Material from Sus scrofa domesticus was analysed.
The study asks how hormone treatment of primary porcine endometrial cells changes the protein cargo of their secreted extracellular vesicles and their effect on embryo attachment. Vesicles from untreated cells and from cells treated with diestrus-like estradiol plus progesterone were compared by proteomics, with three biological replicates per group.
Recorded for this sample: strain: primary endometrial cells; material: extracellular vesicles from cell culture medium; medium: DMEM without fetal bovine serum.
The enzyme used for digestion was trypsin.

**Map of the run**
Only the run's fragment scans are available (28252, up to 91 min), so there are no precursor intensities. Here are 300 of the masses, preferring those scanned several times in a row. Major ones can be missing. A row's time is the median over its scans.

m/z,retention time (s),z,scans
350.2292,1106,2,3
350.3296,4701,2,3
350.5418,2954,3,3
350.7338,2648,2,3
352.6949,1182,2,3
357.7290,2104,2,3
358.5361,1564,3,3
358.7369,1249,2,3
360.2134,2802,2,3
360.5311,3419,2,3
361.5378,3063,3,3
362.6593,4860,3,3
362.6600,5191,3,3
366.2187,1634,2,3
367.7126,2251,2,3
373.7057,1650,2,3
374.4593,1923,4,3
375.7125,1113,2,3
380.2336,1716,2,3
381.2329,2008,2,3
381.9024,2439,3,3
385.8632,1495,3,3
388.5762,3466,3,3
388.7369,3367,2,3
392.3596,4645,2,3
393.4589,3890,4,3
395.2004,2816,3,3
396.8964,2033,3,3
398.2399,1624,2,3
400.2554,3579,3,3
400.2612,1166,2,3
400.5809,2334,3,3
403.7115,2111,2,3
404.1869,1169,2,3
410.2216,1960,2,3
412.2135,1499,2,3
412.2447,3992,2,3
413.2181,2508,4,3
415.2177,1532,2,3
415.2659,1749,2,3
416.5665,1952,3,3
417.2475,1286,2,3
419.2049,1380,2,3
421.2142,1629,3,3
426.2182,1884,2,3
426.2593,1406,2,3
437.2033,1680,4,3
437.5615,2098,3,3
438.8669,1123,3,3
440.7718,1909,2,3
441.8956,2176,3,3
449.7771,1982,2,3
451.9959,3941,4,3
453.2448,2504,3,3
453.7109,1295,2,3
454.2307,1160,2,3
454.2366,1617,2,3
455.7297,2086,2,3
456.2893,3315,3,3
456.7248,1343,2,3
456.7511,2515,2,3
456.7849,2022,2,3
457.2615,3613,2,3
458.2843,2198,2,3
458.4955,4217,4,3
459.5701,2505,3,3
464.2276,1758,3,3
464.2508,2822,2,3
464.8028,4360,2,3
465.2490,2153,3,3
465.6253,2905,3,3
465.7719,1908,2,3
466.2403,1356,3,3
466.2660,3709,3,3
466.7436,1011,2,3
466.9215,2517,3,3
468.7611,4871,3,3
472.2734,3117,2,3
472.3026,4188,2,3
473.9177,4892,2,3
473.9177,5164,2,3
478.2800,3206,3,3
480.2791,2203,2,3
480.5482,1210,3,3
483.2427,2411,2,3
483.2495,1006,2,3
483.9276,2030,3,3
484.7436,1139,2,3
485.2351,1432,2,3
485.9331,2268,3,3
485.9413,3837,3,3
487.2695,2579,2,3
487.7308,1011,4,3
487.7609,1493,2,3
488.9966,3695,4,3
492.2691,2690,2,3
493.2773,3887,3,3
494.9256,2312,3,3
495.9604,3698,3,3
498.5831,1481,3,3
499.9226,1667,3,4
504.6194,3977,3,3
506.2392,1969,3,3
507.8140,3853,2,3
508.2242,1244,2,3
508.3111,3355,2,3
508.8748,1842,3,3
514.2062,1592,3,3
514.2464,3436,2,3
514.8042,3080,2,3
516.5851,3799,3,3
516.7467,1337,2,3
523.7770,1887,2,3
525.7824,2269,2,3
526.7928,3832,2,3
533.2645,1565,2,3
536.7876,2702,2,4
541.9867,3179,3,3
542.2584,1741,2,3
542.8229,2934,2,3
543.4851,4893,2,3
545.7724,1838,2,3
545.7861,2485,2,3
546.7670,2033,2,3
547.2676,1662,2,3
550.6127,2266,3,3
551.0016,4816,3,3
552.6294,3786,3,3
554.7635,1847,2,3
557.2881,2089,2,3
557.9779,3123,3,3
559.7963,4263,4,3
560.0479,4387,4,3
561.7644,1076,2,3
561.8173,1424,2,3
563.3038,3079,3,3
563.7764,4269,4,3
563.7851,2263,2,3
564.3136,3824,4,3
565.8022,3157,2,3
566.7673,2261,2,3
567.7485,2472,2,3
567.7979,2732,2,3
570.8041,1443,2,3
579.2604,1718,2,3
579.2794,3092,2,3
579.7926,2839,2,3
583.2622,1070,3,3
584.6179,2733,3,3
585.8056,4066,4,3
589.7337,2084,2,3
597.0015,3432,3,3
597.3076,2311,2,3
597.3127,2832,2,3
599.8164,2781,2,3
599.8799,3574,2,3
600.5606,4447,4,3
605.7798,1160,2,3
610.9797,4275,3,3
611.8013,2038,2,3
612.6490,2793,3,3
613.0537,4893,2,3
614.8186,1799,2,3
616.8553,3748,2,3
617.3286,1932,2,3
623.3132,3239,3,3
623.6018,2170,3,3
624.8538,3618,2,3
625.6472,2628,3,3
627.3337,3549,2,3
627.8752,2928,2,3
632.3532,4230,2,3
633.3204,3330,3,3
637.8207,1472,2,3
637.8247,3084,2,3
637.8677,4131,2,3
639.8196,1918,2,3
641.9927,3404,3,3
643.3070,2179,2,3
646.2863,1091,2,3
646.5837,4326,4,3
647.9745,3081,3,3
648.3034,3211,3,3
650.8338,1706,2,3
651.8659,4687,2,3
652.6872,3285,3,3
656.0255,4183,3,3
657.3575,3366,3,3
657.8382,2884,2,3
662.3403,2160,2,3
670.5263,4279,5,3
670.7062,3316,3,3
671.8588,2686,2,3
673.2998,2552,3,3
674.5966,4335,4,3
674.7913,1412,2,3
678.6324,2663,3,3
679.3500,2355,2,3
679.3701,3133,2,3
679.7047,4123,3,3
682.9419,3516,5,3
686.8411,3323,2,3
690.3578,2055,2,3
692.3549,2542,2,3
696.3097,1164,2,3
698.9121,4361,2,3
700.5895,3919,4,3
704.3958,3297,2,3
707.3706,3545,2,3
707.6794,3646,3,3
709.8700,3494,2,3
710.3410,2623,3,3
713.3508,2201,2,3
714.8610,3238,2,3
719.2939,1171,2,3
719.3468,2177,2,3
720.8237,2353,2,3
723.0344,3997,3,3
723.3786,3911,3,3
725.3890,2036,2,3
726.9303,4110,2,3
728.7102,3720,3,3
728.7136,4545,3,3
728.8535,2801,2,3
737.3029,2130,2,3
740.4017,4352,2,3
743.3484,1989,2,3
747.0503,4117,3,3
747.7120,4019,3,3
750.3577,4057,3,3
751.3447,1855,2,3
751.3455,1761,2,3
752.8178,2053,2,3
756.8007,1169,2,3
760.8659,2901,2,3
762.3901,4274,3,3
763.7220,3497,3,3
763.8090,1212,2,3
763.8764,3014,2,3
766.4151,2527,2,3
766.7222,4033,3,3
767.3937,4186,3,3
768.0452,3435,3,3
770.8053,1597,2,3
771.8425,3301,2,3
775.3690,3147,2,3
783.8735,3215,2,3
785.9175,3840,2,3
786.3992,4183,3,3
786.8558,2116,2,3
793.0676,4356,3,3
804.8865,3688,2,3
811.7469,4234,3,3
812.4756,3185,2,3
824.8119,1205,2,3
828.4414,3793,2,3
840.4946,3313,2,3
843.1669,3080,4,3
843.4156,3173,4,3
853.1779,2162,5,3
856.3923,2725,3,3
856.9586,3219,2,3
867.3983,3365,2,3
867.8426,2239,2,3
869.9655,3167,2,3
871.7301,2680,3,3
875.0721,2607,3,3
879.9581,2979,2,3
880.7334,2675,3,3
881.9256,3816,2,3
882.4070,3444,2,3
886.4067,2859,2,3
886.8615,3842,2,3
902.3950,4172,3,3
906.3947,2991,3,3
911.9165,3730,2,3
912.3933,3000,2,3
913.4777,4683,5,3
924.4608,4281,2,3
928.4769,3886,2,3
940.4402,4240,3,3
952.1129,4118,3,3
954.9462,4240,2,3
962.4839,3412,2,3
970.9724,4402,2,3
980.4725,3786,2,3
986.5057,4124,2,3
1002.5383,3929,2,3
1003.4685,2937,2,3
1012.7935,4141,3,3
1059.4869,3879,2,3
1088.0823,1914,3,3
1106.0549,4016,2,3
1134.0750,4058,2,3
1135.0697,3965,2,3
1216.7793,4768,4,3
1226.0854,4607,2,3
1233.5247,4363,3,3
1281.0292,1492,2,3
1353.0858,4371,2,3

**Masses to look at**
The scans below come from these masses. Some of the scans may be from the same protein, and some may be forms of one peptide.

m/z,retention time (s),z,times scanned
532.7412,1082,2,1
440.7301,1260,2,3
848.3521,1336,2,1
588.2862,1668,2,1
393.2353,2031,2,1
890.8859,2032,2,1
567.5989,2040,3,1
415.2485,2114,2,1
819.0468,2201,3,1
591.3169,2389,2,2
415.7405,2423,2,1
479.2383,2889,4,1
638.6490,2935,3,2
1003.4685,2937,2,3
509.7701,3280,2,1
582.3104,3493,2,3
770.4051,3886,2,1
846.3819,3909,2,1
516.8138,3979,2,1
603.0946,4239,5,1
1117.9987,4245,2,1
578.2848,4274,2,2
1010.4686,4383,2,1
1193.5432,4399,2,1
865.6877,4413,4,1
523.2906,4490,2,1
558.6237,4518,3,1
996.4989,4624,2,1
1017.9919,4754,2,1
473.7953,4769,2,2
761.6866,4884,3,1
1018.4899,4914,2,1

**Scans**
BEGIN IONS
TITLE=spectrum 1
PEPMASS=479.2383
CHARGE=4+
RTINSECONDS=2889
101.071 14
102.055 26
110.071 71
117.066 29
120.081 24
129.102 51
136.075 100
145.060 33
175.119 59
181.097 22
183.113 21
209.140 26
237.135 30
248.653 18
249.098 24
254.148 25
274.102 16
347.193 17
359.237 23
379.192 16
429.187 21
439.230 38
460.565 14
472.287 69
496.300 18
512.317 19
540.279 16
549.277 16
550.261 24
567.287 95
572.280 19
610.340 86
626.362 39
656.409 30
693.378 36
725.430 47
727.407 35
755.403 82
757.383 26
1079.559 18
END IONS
Proposed peptides:
#1 SGVYQHVTGDLM(ox)GGHAIR, highly likely, 90%
Protein: Cathepsin B (CTSB, A1E295)
Peak assignments:
ion	m/z
y1	175.119
y3	359.237
y4	496.300
y4²⁺	248.653
y6	610.340
y7	757.383
y7²⁺	379.192
y11²⁺	572.280
y13³⁺	460.565
b2	145.060
y7-CH4SO	693.378
y7-CH4SO²⁺	347.193
y11-CH4SO	1079.559
y11-CH4SO²⁺	540.279
a2	117.066
TGD internal	274.102
YQH internal	429.187
imm Q	101.071
imm H	110.071
imm Y	136.075

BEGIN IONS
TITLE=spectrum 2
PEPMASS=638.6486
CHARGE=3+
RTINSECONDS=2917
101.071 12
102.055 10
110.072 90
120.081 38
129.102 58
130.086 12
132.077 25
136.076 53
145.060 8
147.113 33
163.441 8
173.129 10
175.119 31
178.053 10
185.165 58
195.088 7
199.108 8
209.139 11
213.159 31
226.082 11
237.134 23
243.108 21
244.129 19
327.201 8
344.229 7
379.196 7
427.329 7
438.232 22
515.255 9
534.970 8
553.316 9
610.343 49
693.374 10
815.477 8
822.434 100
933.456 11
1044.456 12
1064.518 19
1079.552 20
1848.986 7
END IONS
The same neutral mass as scan 1, in a different charge state and at about the same time. Shared peaks include scan 1's b2, y1, y6 and y7²⁺.
Proposed peptides:
#1 SGVYQHVTGDLM(ox)GGHAIR, highly likely, 90%
Protein: Cathepsin B (CTSB, A1E295)
Peak assignments:
ion	m/z
y1	175.119
y5	553.316
y6	610.343
y7²⁺	379.196
b2	145.060
b3	244.129
b10	1044.456
y7-CH4SO	693.374
y11-CH4SO	1079.552
imm Q	101.071
imm H	110.072
imm Y	136.076

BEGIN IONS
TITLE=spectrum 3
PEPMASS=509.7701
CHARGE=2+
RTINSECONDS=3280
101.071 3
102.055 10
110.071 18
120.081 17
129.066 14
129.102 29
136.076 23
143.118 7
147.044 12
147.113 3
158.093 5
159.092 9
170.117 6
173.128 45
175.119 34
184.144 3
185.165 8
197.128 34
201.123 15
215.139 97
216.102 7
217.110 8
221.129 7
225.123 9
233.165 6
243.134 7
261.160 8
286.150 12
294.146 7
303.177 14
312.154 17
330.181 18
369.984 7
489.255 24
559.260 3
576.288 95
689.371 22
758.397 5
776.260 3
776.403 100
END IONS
Proposed peptides:
#1 EISLSWQR, almost certain, 99%
Protein: a variant or close relative of MHC class I antigen (SLA-2, A1YH82)
Peak assignments:
ion	m/z
y1	175.119
y2	303.177
y3	489.255
y4	576.288
y5	689.371
y6	776.403
b2	243.134
y1-NH3	158.093
y2-NH3	286.150
y4-NH3	559.260
y6-H2O	758.397
b2-H2O	225.123
b3-H2O	312.154
a1	102.055
a2	215.139
IS-CO internal	173.128
IS internal	201.123
imm Q	101.071
imm W	159.092

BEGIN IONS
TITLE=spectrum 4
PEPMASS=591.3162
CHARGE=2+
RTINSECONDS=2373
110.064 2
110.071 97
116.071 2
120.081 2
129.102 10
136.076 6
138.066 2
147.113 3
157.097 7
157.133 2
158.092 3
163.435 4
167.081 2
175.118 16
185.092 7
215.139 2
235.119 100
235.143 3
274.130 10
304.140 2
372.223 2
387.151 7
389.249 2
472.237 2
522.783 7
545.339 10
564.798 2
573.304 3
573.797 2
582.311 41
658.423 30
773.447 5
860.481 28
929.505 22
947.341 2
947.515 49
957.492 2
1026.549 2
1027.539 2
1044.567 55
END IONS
Proposed peptides:
#1 HPSSDLGVTLR, almost certain, 99%
Protein: MHC class I antigen (SLA-2, A1YH82)
Peak assignments:
ion	m/z
y1	175.118
y3	389.249
y5	545.339
y6	658.423
y7	773.447
y8	860.481
y9	947.515
y10	1044.567
y10²⁺	522.783
b2	235.119
y1-NH3	158.092
y3-NH3	372.223
y9-H2O	929.505
y10-H2O	1026.549
y10-NH3	1027.539
b3-H2O	304.140
precursor-H2O²⁺	582.311
GV-CO internal	129.102
GV internal	157.097
PS-H2O internal	167.081
PS internal	185.092
TL internal	215.139
PSSD internal	387.151
imm H	110.071

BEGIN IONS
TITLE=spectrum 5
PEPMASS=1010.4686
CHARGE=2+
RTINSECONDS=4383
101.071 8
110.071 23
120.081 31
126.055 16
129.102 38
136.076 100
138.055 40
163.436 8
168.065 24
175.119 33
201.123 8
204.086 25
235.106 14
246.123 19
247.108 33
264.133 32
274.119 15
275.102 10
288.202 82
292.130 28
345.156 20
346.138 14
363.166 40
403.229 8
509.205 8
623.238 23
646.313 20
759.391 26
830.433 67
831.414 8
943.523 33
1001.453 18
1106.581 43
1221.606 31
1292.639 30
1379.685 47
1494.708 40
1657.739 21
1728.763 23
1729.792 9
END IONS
Proposed peptides:
#1 QYAYDSADYIALNEDLR, almost certain, 99%
Protein: a variant or close relative of MHC class I antigen (SLA-2, A1YH82)
Peak assignments:
ion	m/z
y1	175.119
y2	288.202
y3	403.229
y5	646.313
y6	759.391
y7	830.433
y8	943.523
y9	1106.581
y10	1221.606
y11	1292.639
y12	1379.685
y13	1494.708
y14	1657.739
b2	292.130
b3	363.166
b2-H2O	274.119
b2-NH3	275.102
b3-H2O	345.156
b3-NH3	346.138
b4-NH3	509.205
b5-H2O	623.238
a1	101.071
a2	264.133
precursor-H2O²⁺	1001.453
YA internal	235.106
imm Y	136.076

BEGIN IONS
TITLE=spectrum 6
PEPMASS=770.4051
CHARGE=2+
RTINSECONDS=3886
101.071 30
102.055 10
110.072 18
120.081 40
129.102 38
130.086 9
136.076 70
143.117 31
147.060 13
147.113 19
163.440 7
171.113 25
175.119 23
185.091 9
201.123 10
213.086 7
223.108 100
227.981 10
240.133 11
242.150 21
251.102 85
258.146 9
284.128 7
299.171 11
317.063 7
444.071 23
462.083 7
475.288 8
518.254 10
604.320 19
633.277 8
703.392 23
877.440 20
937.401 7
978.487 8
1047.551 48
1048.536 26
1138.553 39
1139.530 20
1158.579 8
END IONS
Proposed peptides:
#1 SYLQGLC[+71.0371]VESLQK as its M+1 isotope, highly likely, 90%
Protein: a variant or close relative of MHC class I antigen (SLA-2, A1YH82)
Peak assignments:
ion	m/z
y1	147.113
y4	475.288
y5	604.320
y6	703.392
y7	877.440
y9	1047.551
b2	251.102
y1-H2O	129.102
y1-NH3	130.086
y2-NH3	258.146
y10-NH3	1158.579
a2	223.108
GL-CO internal	143.117
GL internal	171.113
SL internal	201.123
LQ internal	242.150
LQG internal	299.171
imm Q	101.071
imm E	102.055
imm Y	136.076

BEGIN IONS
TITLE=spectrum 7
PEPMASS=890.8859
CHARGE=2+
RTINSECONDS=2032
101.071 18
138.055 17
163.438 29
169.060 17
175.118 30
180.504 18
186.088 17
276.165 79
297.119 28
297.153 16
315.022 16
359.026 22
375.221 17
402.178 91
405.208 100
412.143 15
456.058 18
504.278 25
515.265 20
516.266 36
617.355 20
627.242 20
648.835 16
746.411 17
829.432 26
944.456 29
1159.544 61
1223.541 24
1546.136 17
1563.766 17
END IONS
Proposed peptides:
#1 EGQDQSQDM(ox)ELVETR, almost certain, 99%
Protein: MHC class I antigen (SLA-2, A1YH82)
Peak assignments:
ion	m/z
y1	175.118
y2	276.165
y3	405.208
y4	504.278
y5	617.355
y6	746.411
y10	1223.541
b2-H2O	169.060
b3-H2O	297.119
b4-H2O	412.143
b6-H2O	627.242
GQ internal	186.088
imm Q	101.071

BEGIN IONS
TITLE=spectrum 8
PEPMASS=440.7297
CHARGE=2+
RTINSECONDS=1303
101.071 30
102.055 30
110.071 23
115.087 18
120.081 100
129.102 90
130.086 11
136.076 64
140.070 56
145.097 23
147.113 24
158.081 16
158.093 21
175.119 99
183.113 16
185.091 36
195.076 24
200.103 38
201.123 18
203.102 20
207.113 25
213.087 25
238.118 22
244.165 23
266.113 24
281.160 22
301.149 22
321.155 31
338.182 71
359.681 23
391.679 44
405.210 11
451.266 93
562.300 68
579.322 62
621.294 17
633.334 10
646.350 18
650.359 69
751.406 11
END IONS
Proposed peptides:
#1 ETAQIYR, almost certain, 99%
Protein: MHC class I antigen (SLA-2, A1YH82)
Peak assignments:
ion	m/z
y1	175.119
y2	338.182
y3	451.266
y4	579.322
y5	650.359
y6	751.406
y1-NH3	158.093
y2-NH3	321.155
y4-NH3	562.300
y5-NH3	633.334
b2-H2O	213.087
a1	102.055
a2	203.102
AQ internal	200.103
TAQ internal	301.149
QIY internal	405.210
imm Q	101.071
imm Y	136.076

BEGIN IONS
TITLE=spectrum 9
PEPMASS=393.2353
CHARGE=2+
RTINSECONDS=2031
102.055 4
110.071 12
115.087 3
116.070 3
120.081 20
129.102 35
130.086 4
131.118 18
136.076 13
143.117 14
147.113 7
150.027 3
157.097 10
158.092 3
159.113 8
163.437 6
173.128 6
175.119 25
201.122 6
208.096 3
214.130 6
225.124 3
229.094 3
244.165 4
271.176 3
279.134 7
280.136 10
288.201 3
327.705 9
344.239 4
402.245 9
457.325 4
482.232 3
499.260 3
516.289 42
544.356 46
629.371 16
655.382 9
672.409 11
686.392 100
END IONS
Proposed peptides:
#1 VGLNNLR, almost certain, 99%
Protein: MHC class I antigen (SLA-2, A1YH82)
Peak assignments:
ion	m/z
y1	175.119
y2	288.201
y3	402.245
y4	516.289
y5	629.371
y6	686.392
b2	157.097
y1-NH3	158.092
y2-NH3	271.176
y4-NH3	499.260
a2	129.102
NN internal	229.094

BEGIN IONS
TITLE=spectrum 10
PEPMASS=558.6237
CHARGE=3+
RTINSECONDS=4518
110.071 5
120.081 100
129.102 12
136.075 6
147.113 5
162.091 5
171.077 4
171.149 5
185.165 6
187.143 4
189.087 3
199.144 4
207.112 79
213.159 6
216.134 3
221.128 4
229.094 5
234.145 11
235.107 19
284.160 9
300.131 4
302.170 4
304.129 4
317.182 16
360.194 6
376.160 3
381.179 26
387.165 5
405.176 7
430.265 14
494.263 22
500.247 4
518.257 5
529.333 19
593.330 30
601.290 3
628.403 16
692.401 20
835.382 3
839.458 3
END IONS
Proposed peptides:
#1 SFSTLANNFVVIM(ox)SK, almost certain, 99%
Protein: Uncharacterized protein (A0A8D0HUW8)
Peak assignments:
ion	m/z
y1	147.113
y2	234.145
y3	381.179
y4	494.263
y5	593.330
y6	692.401
y7	839.458
b2	235.107
b8	835.382
y1-H2O	129.102
y2-H2O	216.134
y3-CH4SO	317.182
y4-CH4SO	430.265
y5-CH4SO	529.333
y6-CH4SO	628.403
b3-H2O	304.129
b4-H2O	405.176
b5-H2O	518.257
a2	207.112
ST-H2O internal	171.077
VV-CO internal	171.149
VI-CO internal	185.165
ST internal	189.087
VV internal	199.144
VI internal	213.159
NN internal	229.094
STL-H2O internal	284.160
ANN internal	300.131
STL internal	302.170
VIM(ox) internal	360.194
NNF internal	376.160
imm F	120.081

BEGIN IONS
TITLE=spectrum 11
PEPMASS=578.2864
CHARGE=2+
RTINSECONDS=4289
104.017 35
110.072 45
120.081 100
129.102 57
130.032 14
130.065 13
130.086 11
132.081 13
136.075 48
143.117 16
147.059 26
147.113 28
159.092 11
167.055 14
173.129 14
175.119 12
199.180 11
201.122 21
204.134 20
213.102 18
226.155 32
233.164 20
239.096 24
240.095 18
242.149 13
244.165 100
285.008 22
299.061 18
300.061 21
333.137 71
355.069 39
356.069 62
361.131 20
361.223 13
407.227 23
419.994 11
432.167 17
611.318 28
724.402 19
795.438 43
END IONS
Proposed peptides:
#1 C[+71.0371]WALGFYPK, highly likely, 90%
Protein: MHC class I antigen (SLA-2, A1YH82)
Peak assignments:
ion	m/z
y1	147.113
y2	244.165
y3	407.227
y5	611.318
y6	724.402
y7	795.438
b2	361.131
b3	432.167
y1-H2O	129.102
y1-NH3	130.086
y2-H2O	226.155
a1	147.059
a2	333.137
ALG internal	242.149
imm F	120.081
imm Y	136.075
imm W	159.092

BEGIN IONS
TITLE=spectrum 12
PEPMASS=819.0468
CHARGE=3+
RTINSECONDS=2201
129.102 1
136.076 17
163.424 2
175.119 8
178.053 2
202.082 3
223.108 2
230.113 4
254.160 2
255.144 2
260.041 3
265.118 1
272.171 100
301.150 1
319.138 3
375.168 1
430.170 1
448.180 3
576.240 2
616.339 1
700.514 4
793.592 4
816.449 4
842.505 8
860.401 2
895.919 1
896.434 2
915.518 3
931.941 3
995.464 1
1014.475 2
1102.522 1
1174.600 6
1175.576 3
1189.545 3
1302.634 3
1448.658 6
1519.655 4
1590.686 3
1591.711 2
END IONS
Proposed peptides:
#1 GGSYTQAAGSDSAQGSDVSLTKDPR, highly likely, 90%
Protein: MHC class I antigen (SLA-2, A1YH82)
Peak assignments:
ion	m/z
y1	175.119
y2	272.171
y5	616.339
y7	816.449
y8	915.518
y11	1174.600
y12	1302.634
y17²⁺	860.401
y18²⁺	895.919
y20²⁺	995.464
b3	202.082
y2-H2O	254.160
y2-NH3	255.144
b5-H2O	448.180
b6-H2O	576.240
TQ internal	230.113
YT internal	265.118
TQA internal	301.150
imm Y	136.076

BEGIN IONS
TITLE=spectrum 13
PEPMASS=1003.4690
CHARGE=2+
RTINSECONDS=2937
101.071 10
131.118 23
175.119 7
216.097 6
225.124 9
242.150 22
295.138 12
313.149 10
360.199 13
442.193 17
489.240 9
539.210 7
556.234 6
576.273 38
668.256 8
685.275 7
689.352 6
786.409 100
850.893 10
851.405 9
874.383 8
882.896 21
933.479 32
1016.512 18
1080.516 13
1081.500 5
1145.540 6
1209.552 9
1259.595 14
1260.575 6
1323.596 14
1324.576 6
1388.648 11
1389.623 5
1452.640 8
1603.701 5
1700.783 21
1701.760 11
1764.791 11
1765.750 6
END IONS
Proposed peptides:
#1 LQPSQENEM(ox)FPISENAR, almost certain, 99%
Protein: Uncharacterized protein (A0A8D0HUW8)
Peak assignments:
ion	m/z
y1	175.119
y3	360.199
y4	489.240
y5	576.273
y6	689.352
y7	786.409
y8	933.479
y9	1080.516
y10	1209.552
y11	1323.596
y12	1452.640
y15	1764.791
y15²⁺	882.896
b2	242.150
y9-CH4SO	1016.512
y11-CH4SO	1259.595
y12-CH4SO	1388.648
y15-CH4SO	1700.783
y15-CH4SO²⁺	850.893
y15-NH3²⁺	874.383
b2-NH3	225.124
SQ internal	216.097
QPS-H2O internal	295.138
QPS internal	313.149
PSQE internal	442.193
PSQEN internal	556.234
PSQENE internal	685.275
imm Q	101.071

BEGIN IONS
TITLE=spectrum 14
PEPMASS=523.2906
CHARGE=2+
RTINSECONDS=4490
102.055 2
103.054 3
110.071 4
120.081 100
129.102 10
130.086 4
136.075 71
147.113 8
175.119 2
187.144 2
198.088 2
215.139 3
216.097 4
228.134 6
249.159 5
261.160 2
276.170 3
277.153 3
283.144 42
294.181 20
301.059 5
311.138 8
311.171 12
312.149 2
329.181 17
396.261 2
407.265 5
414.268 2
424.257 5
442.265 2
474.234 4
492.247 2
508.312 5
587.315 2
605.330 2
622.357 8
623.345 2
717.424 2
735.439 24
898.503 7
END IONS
Proposed peptides:
#1 FYLNTIFK, almost certain, 99%
Protein: Uncharacterized protein (A0A8D0HUW8)
Peak assignments:
ion	m/z
y1	147.113
y2	294.181
y3	407.265
y4	508.312
y5	622.357
y6	735.439
y7	898.503
b2	311.138
y1-H2O	129.102
y1-NH3	130.086
y2-H2O	276.170
y2-NH3	277.153
y5-NH3	605.330
y6-H2O	717.424
a2	283.144
TI-CO internal	187.144
NT-H2O internal	198.088
TI internal	215.139
NT internal	216.097
LN internal	228.134
IF internal	261.160
LNT-H2O internal	311.171
LNT internal	329.181
LNTI internal	442.265
YLNT internal	492.247
imm F	120.081
imm Y	136.075

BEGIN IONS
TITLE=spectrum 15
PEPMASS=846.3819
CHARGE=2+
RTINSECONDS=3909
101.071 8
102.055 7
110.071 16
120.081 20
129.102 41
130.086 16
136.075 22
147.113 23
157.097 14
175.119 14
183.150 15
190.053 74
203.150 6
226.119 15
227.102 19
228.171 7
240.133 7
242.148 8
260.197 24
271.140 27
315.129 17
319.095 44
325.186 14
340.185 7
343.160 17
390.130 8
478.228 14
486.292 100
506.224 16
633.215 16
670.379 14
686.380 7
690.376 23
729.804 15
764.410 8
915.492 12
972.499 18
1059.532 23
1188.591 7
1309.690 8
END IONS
Proposed peptides:
#1 (ac)-M(ox)EANESGPQGFPELK, almost certain, 99%
Protein: Uroporphyrinogen decarboxylase (A0A4X1W4A1)
Peak assignments:
ion	m/z
y1	147.113
y2	260.197
y4	486.292
y6	690.376
y8	915.492
y9	972.499
y10	1059.532
y11	1188.591
b1	190.053
b2	319.095
b3	390.130
b5	633.215
y1-H2O	129.102
y1-NH3	130.086
PQ internal	226.119
PE internal	227.102
EAN internal	315.129
PEL internal	340.185
imm Q	101.071
imm E	102.055
imm F	120.081

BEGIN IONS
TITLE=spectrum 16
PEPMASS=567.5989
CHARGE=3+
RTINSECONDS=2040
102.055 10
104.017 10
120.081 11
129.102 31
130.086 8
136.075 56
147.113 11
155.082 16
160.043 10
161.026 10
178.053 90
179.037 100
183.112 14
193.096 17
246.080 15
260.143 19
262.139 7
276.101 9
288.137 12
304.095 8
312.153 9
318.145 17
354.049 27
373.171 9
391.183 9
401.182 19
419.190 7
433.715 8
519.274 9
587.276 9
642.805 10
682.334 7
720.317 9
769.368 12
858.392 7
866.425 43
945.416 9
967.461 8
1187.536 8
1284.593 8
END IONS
Proposed peptides:
#1 IC[+71.0371]EPGYTPSYKEDK, highly likely, 90%
Protein: Cathepsin B (CTSB, A1E295)
Peak assignments:
ion	m/z
y1	147.113
y2	262.139
y3	391.183
y4	519.274
y4²⁺	260.143
y5	682.334
y6	769.368
y7	866.425
y7²⁺	433.715
y8	967.461
y10	1187.536
y11	1284.593
y11²⁺	642.805
b2	288.137
b12²⁺	720.317
y1-H2O	129.102
y1-NH3	130.086
y3-H2O	373.171
PGY internal	318.145
PGYT internal	419.190
imm E	102.055
imm Y	136.075

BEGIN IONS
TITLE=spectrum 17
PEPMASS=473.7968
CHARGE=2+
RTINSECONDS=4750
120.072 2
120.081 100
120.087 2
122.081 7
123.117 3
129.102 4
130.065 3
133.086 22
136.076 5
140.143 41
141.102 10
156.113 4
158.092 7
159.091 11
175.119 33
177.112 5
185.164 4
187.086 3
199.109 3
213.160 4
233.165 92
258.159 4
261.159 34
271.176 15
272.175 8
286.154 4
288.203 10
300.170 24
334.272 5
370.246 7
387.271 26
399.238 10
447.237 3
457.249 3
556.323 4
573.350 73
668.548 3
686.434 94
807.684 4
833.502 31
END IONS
Proposed peptides:
#1 LFLWVLR, almost certain, 99%
Protein: GDP-L-fucose synthase (GFUS, A0A5G2R675)
Peak assignments:
ion	m/z
y1	175.119
y2	288.203
y3	387.271
y4	573.350
y5	686.434
y6	833.502
b2	261.159
y1-NH3	158.092
y2-NH3	271.176
y3-NH3	370.246
y4-NH3	556.323
a2	233.165
VL-CO internal	185.164
VL internal	213.160
WV-CO internal	258.159
LW-CO internal	272.175
WV internal	286.154
LW internal	300.170
LWV internal	399.238
FLW internal	447.237
imm F	120.081
imm W	159.091

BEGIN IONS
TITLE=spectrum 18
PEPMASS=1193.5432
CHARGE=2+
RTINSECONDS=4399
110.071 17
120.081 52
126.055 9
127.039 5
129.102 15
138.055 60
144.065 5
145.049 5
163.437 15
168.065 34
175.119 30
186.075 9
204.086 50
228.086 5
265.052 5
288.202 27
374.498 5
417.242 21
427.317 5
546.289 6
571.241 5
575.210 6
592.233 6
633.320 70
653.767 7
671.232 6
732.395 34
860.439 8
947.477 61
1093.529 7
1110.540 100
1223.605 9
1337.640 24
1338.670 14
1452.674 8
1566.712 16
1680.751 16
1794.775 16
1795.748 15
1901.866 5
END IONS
Proposed peptides:
#1 GDFSNANNNDNIYSQVSEELR, highly likely, 90%
Protein: Fibrinogen alpha chain (A0A8D1JIP8)
Peak assignments:
ion	m/z
y1	175.119
y2	288.202
y3	417.242
y4	546.289
y5	633.320
y6	732.395
y7	860.439
y8	947.477
y9	1110.540
y10	1223.605
y12	1452.674
y13	1566.712
y14	1680.751
b6	592.233
y9-NH3	1093.529
b6-NH3	575.210
imm F	120.081

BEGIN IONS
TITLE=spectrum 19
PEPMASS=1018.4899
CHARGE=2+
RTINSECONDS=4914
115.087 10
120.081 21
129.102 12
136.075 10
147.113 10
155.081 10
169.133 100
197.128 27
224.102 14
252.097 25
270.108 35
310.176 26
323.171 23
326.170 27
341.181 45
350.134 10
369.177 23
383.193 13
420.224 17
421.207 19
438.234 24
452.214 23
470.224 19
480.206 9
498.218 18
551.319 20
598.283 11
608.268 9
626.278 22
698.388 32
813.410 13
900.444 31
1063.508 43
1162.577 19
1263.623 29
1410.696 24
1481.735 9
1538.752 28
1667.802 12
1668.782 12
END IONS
Proposed peptides:
#1 N(deam)GPVEGAFTVYSDFLQYK, almost certain, 98%
Protein: Cathepsin B (CTSB, A1E295)
Peak assignments:
ion	m/z
y1	147.113
y2	310.176
y3	438.234
y4	551.319
y5	698.388
y6	813.410
y7	900.444
y8	1063.508
y9	1162.577
y10	1263.623
y11	1410.696
y12	1481.735
y13	1538.752
y14	1667.802
b3	270.108
b4	369.177
b5	498.218
b7	626.278
y1-H2O	129.102
y3-H2O	420.224
y3-NH3	421.207
b3-H2O	252.097
b5-H2O	480.206
b7-H2O	608.268
a4	341.181
a5	470.224
a7	598.283
GP internal	155.081
PV-CO internal	169.133
PV internal	197.128
PVE internal	326.170
SDF internal	350.134
GPVE internal	383.193
imm F	120.081
imm Y	136.075

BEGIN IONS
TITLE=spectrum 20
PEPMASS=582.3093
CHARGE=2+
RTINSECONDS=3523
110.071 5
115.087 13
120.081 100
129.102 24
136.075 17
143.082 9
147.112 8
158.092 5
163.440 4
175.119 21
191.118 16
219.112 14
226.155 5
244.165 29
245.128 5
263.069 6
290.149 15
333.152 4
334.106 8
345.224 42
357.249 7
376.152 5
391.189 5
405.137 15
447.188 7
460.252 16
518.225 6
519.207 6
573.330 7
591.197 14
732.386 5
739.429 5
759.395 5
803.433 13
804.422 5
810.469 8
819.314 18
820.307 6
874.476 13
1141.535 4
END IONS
Proposed peptides:
#1 AAFAADM(ox)ILPK, almost certain, 99%
Protein: Cathepsin B (CTSB, A1E295)
Peak assignments:
ion	m/z
y1	147.112
y2	244.165
y3	357.249
y7	803.433
y8	874.476
b2	143.082
b3	290.149
y1-H2O	129.102
y2-H2O	226.155
y7-CH4SO	739.429
y8-CH4SO	810.469
a2	115.087
AF-CO internal	191.118
AF internal	219.112
DM(ox) internal	263.069
ADM(ox) internal	334.106
DM(ox)I internal	376.152
ADM(ox)I internal	447.188
imm F	120.081

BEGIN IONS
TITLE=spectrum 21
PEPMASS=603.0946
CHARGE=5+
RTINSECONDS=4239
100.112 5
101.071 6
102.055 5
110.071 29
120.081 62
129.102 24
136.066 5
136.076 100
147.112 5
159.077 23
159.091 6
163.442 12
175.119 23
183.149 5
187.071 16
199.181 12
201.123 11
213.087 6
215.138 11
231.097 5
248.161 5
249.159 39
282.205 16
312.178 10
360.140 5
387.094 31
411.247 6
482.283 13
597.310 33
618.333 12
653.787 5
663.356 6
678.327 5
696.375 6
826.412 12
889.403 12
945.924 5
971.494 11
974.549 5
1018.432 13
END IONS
Proposed peptides:
#1 YIANLGHGLYPDM(ox)DPEHVGAFVDAVHR as its M+2 isotope, more likely than not, 80%
Protein: Uroporphyrinogen decarboxylase (A0A4X1W4A1), if the peptide is right
Peak assignments:
ion	m/z
y1	175.119
y2	312.178
y3	411.247
y4	482.283
y5	597.310
y6	696.375
y9	971.494
b8	826.412
y17-NH3²⁺	945.924
a2	249.159
DA-CO internal	159.077
DA internal	187.071
PD internal	213.087
imm E	102.055
imm H	110.071
imm F	120.081
imm Y	136.076

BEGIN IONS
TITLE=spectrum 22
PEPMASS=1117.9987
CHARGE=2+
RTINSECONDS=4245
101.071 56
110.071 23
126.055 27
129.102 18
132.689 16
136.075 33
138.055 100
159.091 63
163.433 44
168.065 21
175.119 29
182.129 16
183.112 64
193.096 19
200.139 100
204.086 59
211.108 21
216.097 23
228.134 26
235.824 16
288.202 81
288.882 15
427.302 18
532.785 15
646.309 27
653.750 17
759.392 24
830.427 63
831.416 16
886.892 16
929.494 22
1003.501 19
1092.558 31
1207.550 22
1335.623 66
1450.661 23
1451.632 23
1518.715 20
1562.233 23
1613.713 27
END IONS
Proposed peptides:
#1 GYSQDAYDGADYVALNEDLR, highly likely, 90%
Protein: MHC class I antigen (SLA-2, A1YH82)
Peak assignments:
ion	m/z
y1	175.119
y2	288.202
y5	646.309
y6	759.392
y7	830.427
y8	929.494
y9	1092.558
y12	1335.623
y13	1450.661
y14	1613.713
a2	193.096
imm Q	101.071
imm Y	136.075

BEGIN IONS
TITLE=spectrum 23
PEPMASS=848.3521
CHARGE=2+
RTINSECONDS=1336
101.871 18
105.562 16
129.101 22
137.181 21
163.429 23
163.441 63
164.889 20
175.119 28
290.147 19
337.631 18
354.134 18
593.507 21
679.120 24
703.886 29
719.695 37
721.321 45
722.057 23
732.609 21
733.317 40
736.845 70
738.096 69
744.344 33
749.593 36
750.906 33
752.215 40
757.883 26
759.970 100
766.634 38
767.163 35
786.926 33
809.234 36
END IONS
Proposed peptides: no reliable match

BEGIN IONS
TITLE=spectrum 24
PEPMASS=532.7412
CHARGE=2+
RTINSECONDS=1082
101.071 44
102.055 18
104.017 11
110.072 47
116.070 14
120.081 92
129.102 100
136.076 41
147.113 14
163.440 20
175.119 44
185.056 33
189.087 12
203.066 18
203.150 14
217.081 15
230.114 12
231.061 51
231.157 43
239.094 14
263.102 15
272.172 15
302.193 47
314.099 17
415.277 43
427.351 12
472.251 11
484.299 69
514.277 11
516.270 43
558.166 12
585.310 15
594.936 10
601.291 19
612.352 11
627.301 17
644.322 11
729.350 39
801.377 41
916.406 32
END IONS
Proposed peptides:
#1 FDSEAQNPR as its M+1 isotope, highly likely, 90%
Protein: a variant or close relative of MHC class I antigen (SLA-2, A1YH82)
Peak assignments:
ion	m/z
y1	175.119
y2	272.172
y4	514.277
y5	585.310
y7	801.377
y8	916.406
b2	263.102
imm Q	101.071
imm E	102.055
imm F	120.081

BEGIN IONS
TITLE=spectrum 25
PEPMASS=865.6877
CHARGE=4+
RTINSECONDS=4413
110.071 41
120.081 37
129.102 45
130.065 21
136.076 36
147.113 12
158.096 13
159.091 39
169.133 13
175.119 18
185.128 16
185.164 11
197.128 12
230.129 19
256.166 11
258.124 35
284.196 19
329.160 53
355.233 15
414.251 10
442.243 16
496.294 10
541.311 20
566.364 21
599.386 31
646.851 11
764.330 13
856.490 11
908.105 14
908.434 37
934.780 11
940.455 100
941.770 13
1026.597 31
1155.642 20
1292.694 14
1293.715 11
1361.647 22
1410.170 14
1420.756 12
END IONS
Proposed peptides:
#1 WAALVVPPGEEQSYTC[+71.0371]HVQHEGLQEPLTLR as its M+1 isotope, highly likely, 90%
Protein: MHC class I antigen (SLA-2, A1YH82)
Peak assignments:
ion	m/z
y1	175.119
y5	599.386
y7	856.490
y9	1026.597
y10	1155.642
y11	1292.694
y11²⁺	646.851
y12	1420.756
y23²⁺	1361.647
y23³⁺	908.105
y24²⁺	1410.170
y24³⁺	940.455
b2	258.124
b3	329.160
b4	442.243
b5	541.311
a2	230.129
a4	414.251
VP-CO internal	169.133
AL internal	185.128
VP internal	197.128
AAL internal	256.166
ALV internal	284.196
AALV internal	355.233
imm H	110.071
imm Y	136.076
imm W	159.091
y23³⁺ 13C	908.434

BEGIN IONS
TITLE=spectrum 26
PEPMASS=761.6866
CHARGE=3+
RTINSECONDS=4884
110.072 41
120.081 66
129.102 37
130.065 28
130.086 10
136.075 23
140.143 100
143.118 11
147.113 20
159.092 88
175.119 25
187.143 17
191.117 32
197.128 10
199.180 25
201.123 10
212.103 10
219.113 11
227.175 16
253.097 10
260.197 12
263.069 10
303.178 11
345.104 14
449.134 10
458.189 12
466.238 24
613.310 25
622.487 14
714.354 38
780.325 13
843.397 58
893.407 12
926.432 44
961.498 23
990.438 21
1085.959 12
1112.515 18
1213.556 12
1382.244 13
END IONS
Proposed peptides:
#1 AFGEM(ox)DILLTWM(ox)ETFYQR, almost certain, 99%
Protein: Uncharacterized protein (A0A8D0HUW8)
Peak assignments:
ion	m/z
y1	175.119
y2	303.178
y3	466.238
y4	613.310
y5	714.354
y6	843.397
y7	990.438
b2	219.113
b7	780.325
b8	893.407
y7-CH4SO	926.432
y8-CH4SO	1112.515
y9-CH4SO	1213.556
a2	191.117
IL-CO internal	199.180
IL internal	227.175
M(ox)D internal	263.069
GEM(ox)D internal	449.134
imm F	120.081
imm Y	136.075
imm W	159.092

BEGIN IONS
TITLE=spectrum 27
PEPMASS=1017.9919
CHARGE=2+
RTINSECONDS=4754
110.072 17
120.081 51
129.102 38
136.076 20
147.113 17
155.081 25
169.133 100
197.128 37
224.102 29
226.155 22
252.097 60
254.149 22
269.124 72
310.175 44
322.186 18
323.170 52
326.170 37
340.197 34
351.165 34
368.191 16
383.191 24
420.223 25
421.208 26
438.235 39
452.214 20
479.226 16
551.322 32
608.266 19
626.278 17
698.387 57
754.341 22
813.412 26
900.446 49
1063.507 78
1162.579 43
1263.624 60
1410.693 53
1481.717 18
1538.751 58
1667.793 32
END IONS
Against scan 19, this peptide measures about 1.00 Da lighter. Shared peaks include that scan's y7, y8, y9, y10, y11, y12, y13 and y14. Moved by the same mass: that scan's b4 to 368.191.
Proposed peptides:
#1 NGPVEGAFTVYSDFLQYK, almost certain, 99%
Protein: Cathepsin B (CTSB, A1E295)
Peak assignments:
ion	m/z
y1	147.113
y2	310.175
y3	438.235
y4	551.322
y5	698.387
y6	813.412
y7	900.446
y8	1063.507
y9	1162.579
y10	1263.624
y11	1410.693
y12	1481.717
y13	1538.751
y14	1667.793
b3	269.124
b4	368.191
y1-H2O	129.102
y3-H2O	420.223
y3-NH3	421.208
b3-NH3	252.097
b4-NH3	351.165
b5-H2O	479.226
b7-NH3	608.266
a4	340.197
GP internal	155.081
PV-CO internal	169.133
PV internal	197.128
GPV internal	254.149
PVE internal	326.170
GPVE internal	383.191
imm F	120.081
imm Y	136.076

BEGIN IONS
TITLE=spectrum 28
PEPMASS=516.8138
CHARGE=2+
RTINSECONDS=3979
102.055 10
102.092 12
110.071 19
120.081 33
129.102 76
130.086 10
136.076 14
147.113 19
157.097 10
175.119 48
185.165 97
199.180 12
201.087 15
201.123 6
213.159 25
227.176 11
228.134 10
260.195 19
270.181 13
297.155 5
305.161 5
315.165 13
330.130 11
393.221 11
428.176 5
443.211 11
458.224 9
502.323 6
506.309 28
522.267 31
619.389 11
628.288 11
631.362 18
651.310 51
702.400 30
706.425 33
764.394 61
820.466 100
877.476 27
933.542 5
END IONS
Proposed peptides:
#1 VINSILAFR, almost certain, 99%
Protein: Aminoacylase-1 (ACY1, P37111)
Peak assignments:
ion	m/z
y1	175.119
y3	393.221
y4	506.309
y5	619.389
y6	706.425
y7	820.466
y8	933.542
b2	213.159
y2-NH3	305.161
a2	185.165
IL-CO internal	199.180
SI internal	201.123
IL internal	227.176
IN internal	228.134
INS-H2O internal	297.155
INS internal	315.165
imm F	120.081

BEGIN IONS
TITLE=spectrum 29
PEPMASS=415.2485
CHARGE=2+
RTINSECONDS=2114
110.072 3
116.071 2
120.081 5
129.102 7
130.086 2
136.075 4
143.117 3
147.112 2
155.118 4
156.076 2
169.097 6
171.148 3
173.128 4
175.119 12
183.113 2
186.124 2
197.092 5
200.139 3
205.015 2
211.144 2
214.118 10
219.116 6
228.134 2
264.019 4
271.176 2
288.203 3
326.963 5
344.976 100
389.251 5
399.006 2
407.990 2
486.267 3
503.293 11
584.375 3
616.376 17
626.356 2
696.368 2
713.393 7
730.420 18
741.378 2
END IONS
Proposed peptides:
#1 VNLNTLR, almost certain, 99%
Protein: a variant or close relative of MHC class I antigen (SLA-2, A1YH82)
Peak assignments:
ion	m/z
y1	175.119
y2	288.203
y3	389.251
y4	503.293
y5	616.376
y6	730.420
b2	214.118
y2-NH3	271.176
y4-NH3	486.267
y6-NH3	713.393
b2-NH3	197.092
a2	186.124

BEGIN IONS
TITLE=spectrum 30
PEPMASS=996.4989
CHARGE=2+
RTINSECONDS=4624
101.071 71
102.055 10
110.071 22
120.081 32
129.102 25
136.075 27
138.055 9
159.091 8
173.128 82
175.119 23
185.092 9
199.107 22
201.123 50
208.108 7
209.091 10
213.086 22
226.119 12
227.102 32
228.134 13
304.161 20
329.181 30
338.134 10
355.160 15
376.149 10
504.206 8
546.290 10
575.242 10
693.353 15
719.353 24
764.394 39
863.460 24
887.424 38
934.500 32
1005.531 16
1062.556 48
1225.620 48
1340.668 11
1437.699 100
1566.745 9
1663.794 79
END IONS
Proposed peptides:
#1 TVQPEPDYGAAVAFLEER, highly likely, 90%
Protein: Aminoacylase-1 (ACY1, P37111)
Peak assignments:
ion	m/z
y1	175.119
y2	304.161
y4	546.290
y5	693.353
y6	764.394
y7	863.460
y8	934.500
y9	1005.531
y10	1062.556
y11	1225.620
y13	1437.699
y13²⁺	719.353
y14	1566.745
y15	1663.794
b2	201.123
b3	329.181
y16-H2O²⁺	887.424
a2	173.128
PD-CO internal	185.092
PE-CO internal	199.107
PE-H2O internal	209.091
PD internal	213.086
QP internal	226.119
PE internal	227.102
VQ internal	228.134
QPE internal	355.160
PDY internal	376.149
PDYGA internal	504.206
PDYGAA internal	575.242
imm Q	101.071
imm E	102.055
imm F	120.081
imm Y	136.075

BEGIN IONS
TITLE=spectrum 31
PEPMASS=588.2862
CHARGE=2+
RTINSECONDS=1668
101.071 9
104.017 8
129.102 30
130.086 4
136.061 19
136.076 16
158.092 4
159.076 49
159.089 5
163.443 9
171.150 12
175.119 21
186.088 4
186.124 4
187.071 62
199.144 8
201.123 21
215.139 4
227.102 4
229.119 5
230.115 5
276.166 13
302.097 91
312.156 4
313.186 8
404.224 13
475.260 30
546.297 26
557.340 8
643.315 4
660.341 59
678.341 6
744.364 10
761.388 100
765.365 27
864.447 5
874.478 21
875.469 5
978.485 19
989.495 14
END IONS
Proposed peptides:
#1 DADLTNAAQTR, almost certain, 99%
Protein: GDP-L-fucose synthase (GFUS, A0A5G2R675)
Peak assignments:
ion	m/z
y1	175.119
y2	276.166
y3	404.224
y4	475.260
y5	546.297
y6	660.341
y7	761.388
y8	874.478
y9	989.495
b2	187.071
b3	302.097
y1-NH3	158.092
y6-NH3	643.315
y7-NH3	744.364
a2	159.076
NA internal	186.088
DL-CO internal	201.123
LT internal	215.139
DL internal	229.119
QT internal	230.115
imm Q	101.071

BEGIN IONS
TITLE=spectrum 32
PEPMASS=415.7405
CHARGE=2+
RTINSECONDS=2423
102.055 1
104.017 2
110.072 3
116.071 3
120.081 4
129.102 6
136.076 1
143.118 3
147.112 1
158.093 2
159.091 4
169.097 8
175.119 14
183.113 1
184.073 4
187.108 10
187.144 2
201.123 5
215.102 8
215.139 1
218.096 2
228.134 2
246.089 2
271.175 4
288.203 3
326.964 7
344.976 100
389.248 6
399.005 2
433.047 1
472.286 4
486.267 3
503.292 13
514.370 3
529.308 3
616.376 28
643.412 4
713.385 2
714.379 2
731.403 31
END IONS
Proposed peptides:
#1 VDLNTLR, almost certain, 99%
Protein: a variant or close relative of MHC class I antigen (SLA-2, A1YH82)
Peak assignments:
ion	m/z
y1	175.119
y2	288.203
y3	389.248
y4	503.292
y5	616.376
y6	731.403
b2	215.102
y1-NH3	158.093
y2-NH3	271.175
y4-NH3	486.267
y6-H2O	713.385
y6-NH3	714.379
a2	187.108
TL-CO internal	187.144
TL internal	215.139
LN internal	228.134

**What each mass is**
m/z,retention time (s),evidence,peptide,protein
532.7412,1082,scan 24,FDSEAQNPR as its M+1 isotope,a variant or close relative of SLA-2
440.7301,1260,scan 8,ETAQIYR,SLA-2
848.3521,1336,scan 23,unlabelled,-
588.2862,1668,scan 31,DADLTNAAQTR,GFUS
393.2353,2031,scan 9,VGLNNLR,SLA-2
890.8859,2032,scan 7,EGQDQSQDM(ox)ELVETR,SLA-2
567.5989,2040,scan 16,IC[+71.0371]EPGYTPSYKEDK,CTSB
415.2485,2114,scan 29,VNLNTLR,a variant or close relative of SLA-2
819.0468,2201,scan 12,GGSYTQAAGSDSAQGSDVSLTKDPR,SLA-2
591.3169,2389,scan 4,HPSSDLGVTLR,SLA-2
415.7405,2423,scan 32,VDLNTLR,a variant or close relative of SLA-2
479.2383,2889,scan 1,SGVYQHVTGDLM(ox)GGHAIR,CTSB
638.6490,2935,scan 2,SGVYQHVTGDLM(ox)GGHAIR,CTSB
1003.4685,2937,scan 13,LQPSQENEM(ox)FPISENAR,Uncharacterized protein (A0A8D0HUW8)
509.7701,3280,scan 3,EISLSWQR,a variant or close relative of SLA-2
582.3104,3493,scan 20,AAFAADM(ox)ILPK,CTSB
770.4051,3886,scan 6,SYLQGLC[+71.0371]VESLQK as its M+1 isotope,a variant or close relative of SLA-2
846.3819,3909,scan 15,(ac)-M(ox)EANESGPQGFPELK,Uroporphyrinogen decarboxylase (A0A4X1W4A1)
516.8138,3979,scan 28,VINSILAFR,ACY1
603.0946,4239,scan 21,YIANLGHGLYPDM(ox)DPEHVGAFVDAVHR as its M+2 isotope (uncertain),"Uroporphyrinogen decarboxylase (A0A4X1W4A1), if the peptide is right"
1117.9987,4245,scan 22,GYSQDAYDGADYVALNEDLR,SLA-2
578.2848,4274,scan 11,C[+71.0371]WALGFYPK,SLA-2
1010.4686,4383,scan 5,QYAYDSADYIALNEDLR,a variant or close relative of SLA-2
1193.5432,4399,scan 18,GDFSNANNNDNIYSQVSEELR,Fibrinogen alpha chain (A0A8D1JIP8)
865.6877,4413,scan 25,WAALVVPPGEEQSYTC[+71.0371]HVQHEGLQEPLTLR as its M+1 isotope,SLA-2
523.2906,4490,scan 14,FYLNTIFK,Uncharacterized protein (A0A8D0HUW8)
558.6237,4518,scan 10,SFSTLANNFVVIM(ox)SK,Uncharacterized protein (A0A8D0HUW8)
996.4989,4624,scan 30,TVQPEPDYGAAVAFLEER,ACY1
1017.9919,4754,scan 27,NGPVEGAFTVYSDFLQYK,CTSB
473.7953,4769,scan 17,LFLWVLR,GFUS
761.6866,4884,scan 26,AFGEM(ox)DILLTWM(ox)ETFYQR,Uncharacterized protein (A0A8D0HUW8)
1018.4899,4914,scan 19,N(deam)GPVEGAFTVYSDFLQYK,CTSB

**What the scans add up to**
- Scans 1, 2, 16, 19, 20 and 27: 4 peptides of Cathepsin B (CTSB, A1E295). These scans cover residues 72-82, 210-223 and 246-281 of its 335 residues.
- Scans 3, 4, 5, 6, 7, 8, 9, 11, 12, 22, 24, 25, 29 and 32: 14 peptides of MHC class I antigen (SLA-2, A1YH82) or of its close relatives.
- Scans 10, 13, 14 and 26: 4 peptides of Uncharacterized protein (A0A8D0HUW8). These scans cover residues 114-121, 135-166 and 188-205 of its 205 residues.
- Scans 17 and 31: 2 peptides of GDP-L-fucose synthase (GFUS, A0A5G2R675). These scans cover residues 195-205 and 376-382 of its 532 residues.
- Scans 28 and 30: 2 peptides of Aminoacylase-1 (ACY1, P37111). These scans cover residues 24-41 and 222-230 of its 407 residues.